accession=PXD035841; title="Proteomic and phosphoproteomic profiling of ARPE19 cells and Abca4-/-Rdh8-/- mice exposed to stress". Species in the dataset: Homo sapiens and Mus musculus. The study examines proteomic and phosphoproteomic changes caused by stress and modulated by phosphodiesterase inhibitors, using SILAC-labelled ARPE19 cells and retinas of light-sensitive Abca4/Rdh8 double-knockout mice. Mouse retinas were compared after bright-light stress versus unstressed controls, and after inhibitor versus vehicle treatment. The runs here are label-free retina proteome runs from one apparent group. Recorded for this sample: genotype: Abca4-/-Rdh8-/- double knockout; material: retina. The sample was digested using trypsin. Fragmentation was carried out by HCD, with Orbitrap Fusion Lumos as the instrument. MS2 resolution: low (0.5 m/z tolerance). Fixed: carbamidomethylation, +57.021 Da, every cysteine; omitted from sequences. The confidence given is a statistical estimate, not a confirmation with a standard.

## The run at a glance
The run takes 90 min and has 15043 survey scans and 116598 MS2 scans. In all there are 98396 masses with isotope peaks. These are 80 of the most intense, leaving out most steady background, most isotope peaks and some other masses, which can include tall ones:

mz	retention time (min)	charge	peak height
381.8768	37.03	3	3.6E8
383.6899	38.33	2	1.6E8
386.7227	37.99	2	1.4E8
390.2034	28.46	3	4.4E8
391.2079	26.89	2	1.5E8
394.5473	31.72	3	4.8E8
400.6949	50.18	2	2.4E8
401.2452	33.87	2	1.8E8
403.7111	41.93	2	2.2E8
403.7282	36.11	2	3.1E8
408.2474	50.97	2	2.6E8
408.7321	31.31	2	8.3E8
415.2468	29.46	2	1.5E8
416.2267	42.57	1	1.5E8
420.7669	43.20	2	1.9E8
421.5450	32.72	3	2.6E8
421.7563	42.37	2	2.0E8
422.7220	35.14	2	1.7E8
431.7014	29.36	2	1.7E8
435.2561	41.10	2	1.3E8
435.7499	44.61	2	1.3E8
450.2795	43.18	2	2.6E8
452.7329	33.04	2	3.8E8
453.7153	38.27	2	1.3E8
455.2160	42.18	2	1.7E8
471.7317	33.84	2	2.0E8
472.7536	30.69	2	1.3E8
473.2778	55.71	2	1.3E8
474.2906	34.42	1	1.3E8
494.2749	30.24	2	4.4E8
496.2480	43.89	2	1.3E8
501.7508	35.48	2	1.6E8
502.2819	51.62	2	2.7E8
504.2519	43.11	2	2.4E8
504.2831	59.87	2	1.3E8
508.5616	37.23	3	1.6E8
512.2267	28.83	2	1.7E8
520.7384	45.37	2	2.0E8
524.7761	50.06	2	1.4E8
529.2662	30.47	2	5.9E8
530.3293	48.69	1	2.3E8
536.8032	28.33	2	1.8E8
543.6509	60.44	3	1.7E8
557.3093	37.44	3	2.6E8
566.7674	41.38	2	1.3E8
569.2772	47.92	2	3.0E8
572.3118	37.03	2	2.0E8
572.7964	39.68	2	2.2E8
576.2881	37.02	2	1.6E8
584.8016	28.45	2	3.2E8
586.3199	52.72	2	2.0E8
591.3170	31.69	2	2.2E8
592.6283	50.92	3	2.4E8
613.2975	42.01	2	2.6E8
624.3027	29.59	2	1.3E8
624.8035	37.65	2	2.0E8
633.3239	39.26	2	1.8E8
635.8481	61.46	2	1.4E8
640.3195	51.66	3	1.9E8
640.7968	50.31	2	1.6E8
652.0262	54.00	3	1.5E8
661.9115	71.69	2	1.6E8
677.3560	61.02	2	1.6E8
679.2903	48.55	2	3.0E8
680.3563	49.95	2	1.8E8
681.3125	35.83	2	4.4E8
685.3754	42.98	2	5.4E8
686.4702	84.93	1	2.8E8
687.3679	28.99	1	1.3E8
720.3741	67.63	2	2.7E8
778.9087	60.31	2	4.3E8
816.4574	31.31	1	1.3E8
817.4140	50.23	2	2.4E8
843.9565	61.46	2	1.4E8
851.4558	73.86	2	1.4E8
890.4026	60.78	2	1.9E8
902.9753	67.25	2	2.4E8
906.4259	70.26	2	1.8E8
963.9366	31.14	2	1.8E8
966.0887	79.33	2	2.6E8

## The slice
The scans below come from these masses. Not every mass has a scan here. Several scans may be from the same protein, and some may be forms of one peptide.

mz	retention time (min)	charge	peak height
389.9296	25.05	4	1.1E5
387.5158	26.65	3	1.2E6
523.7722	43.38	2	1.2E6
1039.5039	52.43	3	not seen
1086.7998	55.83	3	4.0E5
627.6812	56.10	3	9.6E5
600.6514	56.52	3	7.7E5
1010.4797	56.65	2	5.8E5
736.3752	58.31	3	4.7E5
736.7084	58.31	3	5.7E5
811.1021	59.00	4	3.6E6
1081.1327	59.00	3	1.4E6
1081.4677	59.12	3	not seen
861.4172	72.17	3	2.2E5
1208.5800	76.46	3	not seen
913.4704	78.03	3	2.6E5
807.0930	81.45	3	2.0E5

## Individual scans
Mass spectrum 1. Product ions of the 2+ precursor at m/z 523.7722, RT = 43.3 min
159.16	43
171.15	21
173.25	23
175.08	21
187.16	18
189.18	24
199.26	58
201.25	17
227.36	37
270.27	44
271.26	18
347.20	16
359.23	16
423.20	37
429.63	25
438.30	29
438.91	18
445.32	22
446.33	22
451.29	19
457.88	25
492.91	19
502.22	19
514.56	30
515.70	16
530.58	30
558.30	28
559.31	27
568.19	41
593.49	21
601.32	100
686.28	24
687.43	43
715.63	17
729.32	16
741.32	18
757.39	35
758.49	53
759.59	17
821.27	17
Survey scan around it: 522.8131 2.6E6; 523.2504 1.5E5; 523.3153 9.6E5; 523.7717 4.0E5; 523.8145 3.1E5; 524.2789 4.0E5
Call: ACGRGGGAALR selected as M+1
Confidence: 99%
Protein: Uncharacterized protein (4933440N22Rik, Q9CU99)
Assignments:
y7 601.32
b9 758.49
y2-H2O 270.27
b8 687.43
y8 757.39
precursor-H2O++ 514.56
b4 445.32
y1 175.08
b5 502.22
b9-NH3 741.32
b9 M+1 759.59
y3 359.23

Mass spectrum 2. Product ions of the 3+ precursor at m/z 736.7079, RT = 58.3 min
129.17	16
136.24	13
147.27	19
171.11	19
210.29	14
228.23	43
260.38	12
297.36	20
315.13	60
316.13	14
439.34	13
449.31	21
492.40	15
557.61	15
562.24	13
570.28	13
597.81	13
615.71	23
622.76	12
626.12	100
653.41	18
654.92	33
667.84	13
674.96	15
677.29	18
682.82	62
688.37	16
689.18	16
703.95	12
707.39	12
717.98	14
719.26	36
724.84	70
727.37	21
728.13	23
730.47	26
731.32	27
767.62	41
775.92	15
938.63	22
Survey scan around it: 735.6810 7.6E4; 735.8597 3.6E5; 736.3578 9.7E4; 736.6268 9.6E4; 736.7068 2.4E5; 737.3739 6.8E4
Call: GSTSPDLLMHQGPPDTAEIIK selected as M+1
Confidence: 70%
Protein: Alpha-ketoglutarate dehydrogenase component 4 (Kgd4, Q9CQX8), if the peptide is right
Assignments:
y17+++ 626.12
b4-H2O 315.13
b3-H2O 228.23
b15++ 767.62
y13++ 719.26
y18+++ 654.92
precursor-H2O+++ 730.47
y1 147.27
y12++ 653.41
y1-H2O 129.17
y9++ 492.40
y2 260.38

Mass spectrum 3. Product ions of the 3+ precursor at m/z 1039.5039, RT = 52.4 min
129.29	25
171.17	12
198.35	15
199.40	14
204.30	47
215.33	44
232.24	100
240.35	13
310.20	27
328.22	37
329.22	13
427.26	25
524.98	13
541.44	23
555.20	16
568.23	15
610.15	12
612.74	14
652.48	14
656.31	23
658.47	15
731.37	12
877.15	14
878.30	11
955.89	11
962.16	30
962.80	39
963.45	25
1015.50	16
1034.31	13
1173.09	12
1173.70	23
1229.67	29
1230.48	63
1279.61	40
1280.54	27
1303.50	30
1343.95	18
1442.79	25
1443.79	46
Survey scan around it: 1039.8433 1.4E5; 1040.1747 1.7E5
Call: ACPTEVNDNLNQTVEKPN[Deamidated]ITPPASYTNK
Confidence: 65%
Not ruled out: ACPTEVNDNLNQTVEKPNITPPASYTN[Deamidated]K (5%)
These differ only in where the modification sits.
Protein: Tudor domain-containing protein 7 (Tdrd7, Q8K1H1), if the peptide is right
Assignments for the first candidate:
b2 232.24
y22++ 1230.48
a2 204.30
y23++ 1279.61
y26+++ 962.80
y12 1303.50
y24++ 1343.95
b6 658.47
y12++ 652.48
y21++ 1173.09
b17++ 955.89

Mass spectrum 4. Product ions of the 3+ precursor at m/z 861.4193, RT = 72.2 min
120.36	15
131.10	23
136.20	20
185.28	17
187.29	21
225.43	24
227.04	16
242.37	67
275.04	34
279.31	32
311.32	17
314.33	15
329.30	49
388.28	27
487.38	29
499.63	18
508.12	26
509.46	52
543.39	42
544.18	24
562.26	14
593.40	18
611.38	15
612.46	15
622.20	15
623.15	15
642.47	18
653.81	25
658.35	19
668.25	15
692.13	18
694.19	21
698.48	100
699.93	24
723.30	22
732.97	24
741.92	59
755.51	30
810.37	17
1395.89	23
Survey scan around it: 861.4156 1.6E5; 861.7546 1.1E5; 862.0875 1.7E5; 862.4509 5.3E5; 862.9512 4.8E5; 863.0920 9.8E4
Call: unassigned

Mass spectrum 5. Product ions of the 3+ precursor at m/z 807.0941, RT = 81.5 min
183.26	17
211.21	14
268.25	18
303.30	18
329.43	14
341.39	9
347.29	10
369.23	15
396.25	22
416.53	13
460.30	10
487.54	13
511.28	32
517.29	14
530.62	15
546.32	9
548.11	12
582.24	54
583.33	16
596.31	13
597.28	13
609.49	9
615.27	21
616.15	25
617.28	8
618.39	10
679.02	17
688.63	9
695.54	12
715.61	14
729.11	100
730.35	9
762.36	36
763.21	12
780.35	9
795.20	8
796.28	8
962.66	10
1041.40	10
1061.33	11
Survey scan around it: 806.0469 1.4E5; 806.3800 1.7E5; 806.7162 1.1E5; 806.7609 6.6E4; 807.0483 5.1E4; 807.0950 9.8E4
Call: [Carbamyl]-MEHAAPLAVPLGQAEVFQALQR
Confidence: 55%
Protein: THO complex subunit 6 homolog (Thoc6, Q5U4D9), if the peptide is right
Assignments:
y13++ 729.11
y6 762.36
b12++ 616.15
y2 303.30
b14++ 715.61
y3 416.53
y4 487.54
y6 M+1 763.21
b15++ 780.35

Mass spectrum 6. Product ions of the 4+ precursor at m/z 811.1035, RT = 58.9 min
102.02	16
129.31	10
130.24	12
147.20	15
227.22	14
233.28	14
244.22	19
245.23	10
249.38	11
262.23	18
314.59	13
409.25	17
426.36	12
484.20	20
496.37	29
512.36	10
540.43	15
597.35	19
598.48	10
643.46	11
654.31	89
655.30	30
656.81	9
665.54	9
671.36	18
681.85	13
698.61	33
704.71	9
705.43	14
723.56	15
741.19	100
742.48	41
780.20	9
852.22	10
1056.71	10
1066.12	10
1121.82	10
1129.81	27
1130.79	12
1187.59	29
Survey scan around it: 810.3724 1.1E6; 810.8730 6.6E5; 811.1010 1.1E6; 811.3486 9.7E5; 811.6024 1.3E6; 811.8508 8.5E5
Call: MTVAHMWFDNQIHEADTTEDQSGTSFDK
Confidence: 90%
Protein: Sodium/potassium-transporting ATPase subunit alpha-3 (Atp1a3, Q6PIC6)
Assignments:
y6 654.31
y14-H2O++ 742.48
y6 M+1 655.30
y4 496.37
b19++ 1129.81
y5 597.35
y2-H2O 244.22
y2 262.23
b6 671.36
y3 409.25
y1 147.20
b5 540.43
b2 233.28
y1-NH3 130.24
a5 512.36
y5 M+1 598.48

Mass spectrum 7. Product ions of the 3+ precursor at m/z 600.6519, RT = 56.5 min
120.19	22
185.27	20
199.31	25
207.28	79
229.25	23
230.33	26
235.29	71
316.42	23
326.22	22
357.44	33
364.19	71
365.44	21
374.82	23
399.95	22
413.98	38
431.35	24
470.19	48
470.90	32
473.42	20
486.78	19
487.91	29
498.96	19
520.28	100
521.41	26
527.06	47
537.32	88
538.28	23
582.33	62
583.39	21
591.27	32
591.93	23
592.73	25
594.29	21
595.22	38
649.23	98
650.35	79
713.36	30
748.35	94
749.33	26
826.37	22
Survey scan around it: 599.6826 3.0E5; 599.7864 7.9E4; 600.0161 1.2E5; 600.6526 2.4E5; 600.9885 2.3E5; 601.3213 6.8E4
Call: TSPQQK[Carbamyl]LIIVEGCQR
Confidence: 55%
Not ruled out: [Carbamyl]-TSPQQKLIIVEGCQR (30%)
These differ only in where the modification sits.
Protein: Sodium/potassium-transporting ATPase subunit alpha-3 (Atp1a3, Q6PIC6) (or a close relative)
Assignments for the first candidate:
y4 520.28
y5 649.23
y6 748.35
b8++ 470.19
b9++ 527.06
b7++ 413.98
b6++ 357.44
b6 713.36
y8++ 487.91
y6 M+1 749.33
y4 M+1 521.41
y7++ 431.35
y6++ 374.82
b7 826.37

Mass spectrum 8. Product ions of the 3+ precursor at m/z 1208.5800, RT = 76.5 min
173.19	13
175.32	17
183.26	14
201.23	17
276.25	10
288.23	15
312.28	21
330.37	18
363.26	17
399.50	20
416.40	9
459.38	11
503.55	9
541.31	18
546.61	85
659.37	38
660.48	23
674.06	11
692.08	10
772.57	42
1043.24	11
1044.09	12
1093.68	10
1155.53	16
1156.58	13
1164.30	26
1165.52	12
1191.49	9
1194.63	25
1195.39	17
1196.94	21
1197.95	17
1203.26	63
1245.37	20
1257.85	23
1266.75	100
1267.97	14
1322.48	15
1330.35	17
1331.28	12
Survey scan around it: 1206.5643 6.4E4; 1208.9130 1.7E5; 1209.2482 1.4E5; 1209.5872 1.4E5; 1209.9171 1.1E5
Call: EAESCDCLQGFQLTHSLGGGTGSGMGTLLISK[Carbamyl]IR
Confidence: 20%
Not ruled out: EAESCDCLQGFQLTHSLGGGTGSGMGTLLLSK[Carbamyl]IR (20%)
Leucine and isoleucine cannot be told apart here.
Protein: Tubulin beta-5 chain (Tubb5, P99024) (or a close relative), if the peptide is right
Assignments for the first candidate:
y4 546.61
y6 772.57
y5 659.37
y23++ 1164.30
b3-H2O 312.28
b23++ 1196.94
b3 or y5++ 330.37
y1 175.32
b2 201.23
y26++ 1330.35
y2 288.23
b2-H2O 183.26
a2 173.19
y3 459.38
b9 1093.68

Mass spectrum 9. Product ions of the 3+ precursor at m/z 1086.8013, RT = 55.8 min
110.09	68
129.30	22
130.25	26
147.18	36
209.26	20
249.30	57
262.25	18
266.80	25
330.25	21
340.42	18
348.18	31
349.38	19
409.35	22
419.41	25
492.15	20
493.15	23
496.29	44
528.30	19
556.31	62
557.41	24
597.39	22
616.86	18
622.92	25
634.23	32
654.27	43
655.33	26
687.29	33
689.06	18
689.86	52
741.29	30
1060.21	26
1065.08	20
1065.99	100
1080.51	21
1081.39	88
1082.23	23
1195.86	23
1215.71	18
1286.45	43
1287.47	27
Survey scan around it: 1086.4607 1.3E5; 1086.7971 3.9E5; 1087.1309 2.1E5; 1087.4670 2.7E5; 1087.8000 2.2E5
Call: M[Oxidation]TVAHMWFDNQIHEADTTEDQSGTSFDK selected as M+1
Confidence: 75%
Not ruled out: M[Oxidation]TVAHMWFDNQIHEADTTEDQ[Deamidated]SGTSFDK (5%)
A deamidated peptide is hard to tell from a heavier isotope of the unmodified one.
Protein: Sodium/potassium-transporting ATPase subunit alpha-3 (Atp1a3, Q6PIC6), if the peptide is right
Assignments for the first candidate:
Imm-H 110.09
b5 556.31
b2 249.30
y4 496.29
y22++ 1286.45
y6 654.27
y1 147.18
b6 687.29
b3 348.18
y7 741.29
y1-NH3 130.25
b4 419.41
b5 M+1 557.41
y9++ 493.15
y1-H2O 129.30
y3 409.35
y5 597.39
precursor-H2O+++ 1080.51
b3-H2O 330.25
a5 528.30
y2 262.25

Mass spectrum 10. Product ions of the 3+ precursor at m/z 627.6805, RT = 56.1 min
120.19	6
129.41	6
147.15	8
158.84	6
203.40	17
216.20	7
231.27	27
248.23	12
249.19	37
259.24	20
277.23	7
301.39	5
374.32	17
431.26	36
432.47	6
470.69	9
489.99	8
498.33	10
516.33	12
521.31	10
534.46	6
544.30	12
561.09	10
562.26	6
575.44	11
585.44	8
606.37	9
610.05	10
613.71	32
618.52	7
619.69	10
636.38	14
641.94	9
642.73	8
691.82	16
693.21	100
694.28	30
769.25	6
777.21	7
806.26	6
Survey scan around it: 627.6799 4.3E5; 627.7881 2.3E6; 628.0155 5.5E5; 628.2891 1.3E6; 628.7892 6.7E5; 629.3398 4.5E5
Call: SAGIK[Carbamyl]VIMVTGDHPITAK
Confidence: 30%
Protein: Sodium/potassium-transporting ATPase subunit alpha-3 (Atp1a3, Q6PIC6) (or a close relative), if the peptide is right
Assignments:
y13++ 691.82
y12++ 641.94
y9++ 470.69
y11++ 585.44
y1 147.15
b3 216.20
y14++ 777.21

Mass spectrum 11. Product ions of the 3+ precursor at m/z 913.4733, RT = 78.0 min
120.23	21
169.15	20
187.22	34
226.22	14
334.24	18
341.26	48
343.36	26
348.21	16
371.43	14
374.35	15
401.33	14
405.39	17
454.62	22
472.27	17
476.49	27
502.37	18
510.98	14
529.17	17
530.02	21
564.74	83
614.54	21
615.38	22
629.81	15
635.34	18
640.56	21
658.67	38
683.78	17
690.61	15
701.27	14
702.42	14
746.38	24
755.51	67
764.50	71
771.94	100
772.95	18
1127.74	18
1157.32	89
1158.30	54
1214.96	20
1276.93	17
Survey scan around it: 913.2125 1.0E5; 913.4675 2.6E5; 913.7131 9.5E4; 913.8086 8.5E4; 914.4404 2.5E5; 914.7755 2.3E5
Call: APPPLPPVYSMETETPTAEDIQLLK selected as M+1
Confidence: 50%
Protein: Serine/threonine-protein phosphatase 2A 56 kDa regulatory subunit delta isoform (PPP2R5D, Q14738, Homo sapiens), if the peptide is right
Assignments:
y10++ 564.74
b14++ 755.51
y3++ 187.22
b5 476.49
b14-H2O++ 746.38
b12++ 640.56
y5 614.54
b2 169.15
y10 1127.74

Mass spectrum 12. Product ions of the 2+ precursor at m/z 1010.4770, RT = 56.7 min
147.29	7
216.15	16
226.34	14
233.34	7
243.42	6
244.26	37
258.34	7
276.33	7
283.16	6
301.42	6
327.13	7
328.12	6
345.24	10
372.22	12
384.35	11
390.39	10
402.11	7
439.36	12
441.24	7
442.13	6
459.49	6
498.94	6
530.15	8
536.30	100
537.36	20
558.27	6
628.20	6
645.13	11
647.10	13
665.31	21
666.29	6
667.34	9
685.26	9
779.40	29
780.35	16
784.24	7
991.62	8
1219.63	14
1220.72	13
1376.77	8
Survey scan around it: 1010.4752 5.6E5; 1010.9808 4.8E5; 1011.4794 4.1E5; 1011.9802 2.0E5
Call: NETGGGEGVEVLVNEPYEK
Confidence: 99%
Protein: Phosphatidylinositol transfer protein alpha isoform (Pitpna, P53810)
Assignments:
y4 536.30
b2 244.26
y6 779.40
y5 665.31
y4 M+1 537.36
y6 M+1 780.35
a2 216.15
y10 1219.63
b2-H2O 226.34
y10 M+1 1220.72
y3 439.36
b7 645.13
b4-H2O 384.35
b3 345.24
b8-NH3 685.26
y8 991.62
b3-H2O 327.13
y2-H2O 258.34
y1 147.29
b5-H2O 441.24
y2 276.33
b4 402.11
b9-NH3 784.24
b7-NH3 628.20
b5 459.49
y5 M+1 666.29

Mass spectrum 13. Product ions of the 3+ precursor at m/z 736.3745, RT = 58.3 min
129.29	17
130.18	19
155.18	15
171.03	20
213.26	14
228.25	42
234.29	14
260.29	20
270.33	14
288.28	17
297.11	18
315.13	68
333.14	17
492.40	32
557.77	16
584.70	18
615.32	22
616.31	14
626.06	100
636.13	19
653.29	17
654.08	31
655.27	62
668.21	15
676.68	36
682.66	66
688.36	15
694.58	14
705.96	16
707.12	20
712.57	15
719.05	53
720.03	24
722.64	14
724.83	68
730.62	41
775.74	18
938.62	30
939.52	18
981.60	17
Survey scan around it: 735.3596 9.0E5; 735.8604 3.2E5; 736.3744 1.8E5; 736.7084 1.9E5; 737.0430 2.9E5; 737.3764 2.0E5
Call: GSTSPDLLMHQGPPDTAEIIK
Confidence: 90%
Protein: Alpha-ketoglutarate dehydrogenase component 4 (Kgd4, Q9CQX8)
Assignments:
y17+++ 626.06
b4-H2O 315.13
y13++ 719.05
precursor-H2O+++ 730.62
y9++ 492.40
y2 260.29
y1-NH3 130.18
y14++ 775.74
y11++ or b11++ 584.70
y18++ 981.60
b4 333.14
y12++ 653.29

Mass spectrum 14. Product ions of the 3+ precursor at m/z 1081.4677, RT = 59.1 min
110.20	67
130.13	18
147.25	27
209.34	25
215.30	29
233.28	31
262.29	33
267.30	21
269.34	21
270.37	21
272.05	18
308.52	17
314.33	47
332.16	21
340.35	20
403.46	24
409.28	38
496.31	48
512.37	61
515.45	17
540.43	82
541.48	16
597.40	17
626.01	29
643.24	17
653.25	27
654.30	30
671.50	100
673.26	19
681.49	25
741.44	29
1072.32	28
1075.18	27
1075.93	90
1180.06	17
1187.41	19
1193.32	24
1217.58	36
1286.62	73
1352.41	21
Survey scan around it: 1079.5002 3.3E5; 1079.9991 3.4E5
Call: MTVAHMWFDN[Deamidated]QIHEADTTEDQSGTSFDK
Confidence: 30%
Not ruled out: MTVAHMWFDNQ[Deamidated]IHEADTTEDQSGTSFDK (25%); MTVAHMWFDNQIHEADTTEDQSGTSFDK selected as M+1 (15%); MTVAHMWFDNQIHEADTTEDQ[Deamidated]SGTSFDK (10%)
Protein: Sodium/potassium-transporting ATPase subunit alpha-3 (Atp1a3, Q6PIC6)
Assignments for the first candidate:
b6 671.50
precursor-H2O+++ 1075.93
b5 540.43
y22++ 1286.62
Imm-H 110.20
a5 512.37
y4 496.31
b3-H2O 314.33
y3 409.28
b10-NH3 1217.58
y2 262.29
b2 233.28
y6 654.30
b2-H2O 215.30
y7 741.44
y1 147.25
b4 403.46
y23++ 1352.41
b3 332.16
b20++ 1187.41
y1-NH3 130.13
y5 597.40
b5 M+1 541.48

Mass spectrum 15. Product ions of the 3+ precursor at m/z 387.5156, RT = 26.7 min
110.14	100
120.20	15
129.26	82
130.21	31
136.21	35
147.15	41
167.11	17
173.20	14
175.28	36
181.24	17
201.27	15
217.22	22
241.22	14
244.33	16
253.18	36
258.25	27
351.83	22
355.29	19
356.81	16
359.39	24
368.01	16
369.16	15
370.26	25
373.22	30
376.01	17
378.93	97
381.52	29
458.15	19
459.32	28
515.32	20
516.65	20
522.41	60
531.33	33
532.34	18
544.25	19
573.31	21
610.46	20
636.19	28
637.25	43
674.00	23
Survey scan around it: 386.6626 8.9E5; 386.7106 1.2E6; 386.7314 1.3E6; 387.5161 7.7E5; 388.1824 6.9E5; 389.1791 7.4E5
Call: unknown

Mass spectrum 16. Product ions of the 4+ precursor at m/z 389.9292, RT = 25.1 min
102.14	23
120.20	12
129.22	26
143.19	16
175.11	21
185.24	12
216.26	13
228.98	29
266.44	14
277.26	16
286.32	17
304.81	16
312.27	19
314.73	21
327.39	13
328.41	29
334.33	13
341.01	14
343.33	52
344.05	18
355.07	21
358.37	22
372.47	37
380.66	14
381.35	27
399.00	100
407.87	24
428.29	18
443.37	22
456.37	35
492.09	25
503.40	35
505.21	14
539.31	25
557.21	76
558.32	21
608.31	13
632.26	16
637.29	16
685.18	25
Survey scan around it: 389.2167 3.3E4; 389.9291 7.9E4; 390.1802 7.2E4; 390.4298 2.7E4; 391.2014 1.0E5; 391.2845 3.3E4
Call: ETSKEPAEGGDGSHR
Confidence: 99%
Protein: Synaptic vesicle membrane protein VAT-1 homolog-like (Vat1l, Q80TB8)
Assignments:
y3 399.00
b5-H2O 557.21
y7++ 343.33
b7++ 372.47
y4 456.37
y10++ 492.09
y7 685.18
y8++ 407.87
a1 102.14
y9++ 443.37
y6++ 314.73
y1 175.11
b5-H2O M+1 558.32
y2 312.27
y5++ 286.32

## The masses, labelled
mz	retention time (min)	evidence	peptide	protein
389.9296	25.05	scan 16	ETSKEPAEGGDGSHR	Vat1l
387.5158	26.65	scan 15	no label	-
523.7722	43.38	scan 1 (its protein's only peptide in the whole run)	ACGRGGGAALR selected as M+1	Uncharacterized protein (Q9CU99) (rests on one peptide)
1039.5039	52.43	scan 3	ACPTEVNDNLNQTVEKPN[Deamidated]ITPPASYTNK (uncertain)	Tdrd7, if the peptide is right
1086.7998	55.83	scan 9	M[Oxidation]TVAHMWFDNQIHEADTTEDQSGTSFDK selected as M+1 (uncertain)	Atp1a3, if the peptide is right
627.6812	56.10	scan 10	SAGIK[Carbamyl]VIMVTGDHPITAK (only a guess)	Atp1a3 (or a close relative), if the peptide is right
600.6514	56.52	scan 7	TSPQQK[Carbamyl]LIIVEGCQR (site uncertain)	Atp1a3 (or a close relative)
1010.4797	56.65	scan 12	NETGGGEGVEVLVNEPYEK	Pitpna
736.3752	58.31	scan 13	GSTSPDLLMHQGPPDTAEIIK	Kgd4
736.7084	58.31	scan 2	GSTSPDLLMHQGPPDTAEIIK selected as M+1 (uncertain)	Kgd4, if the peptide is right
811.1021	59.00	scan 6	MTVAHMWFDNQIHEADTTEDQSGTSFDK	Atp1a3
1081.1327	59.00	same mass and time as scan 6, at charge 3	MTVAHMWFDNQIHEADTTEDQSGTSFDK	Atp1a3
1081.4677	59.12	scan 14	MTVAHMWFDN[Deamidated]QIHEADTTEDQSGTSFDK (modification uncertain)	Atp1a3
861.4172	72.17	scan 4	no label	-
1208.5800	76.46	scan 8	EAESCDCLQGFQLTHSLGGGTGSGMGTLLISK[Carbamyl]IR (only a guess)	Tubb5 (or a close relative), if the peptide is right
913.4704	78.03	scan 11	APPPLPPVYSMETETPTAEDIQLLK selected as M+1 (uncertain)	PPP2R5D, if the peptide is right
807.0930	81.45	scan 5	[Carbamyl]-MEHAAPLAVPLGQAEVFQALQR (uncertain)	Thoc6, if the peptide is right

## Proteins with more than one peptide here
- Scans 6, 7 and 14: 2 peptides of Sodium/potassium-transporting ATPase subunit alpha-3 (Atp1a3, Q6PIC6). These scans cover residues 376-403 and 683-697 of its 1013 residues. 1 of the peptides could also come from a close relative. Scans 9 and 10 may belong here too.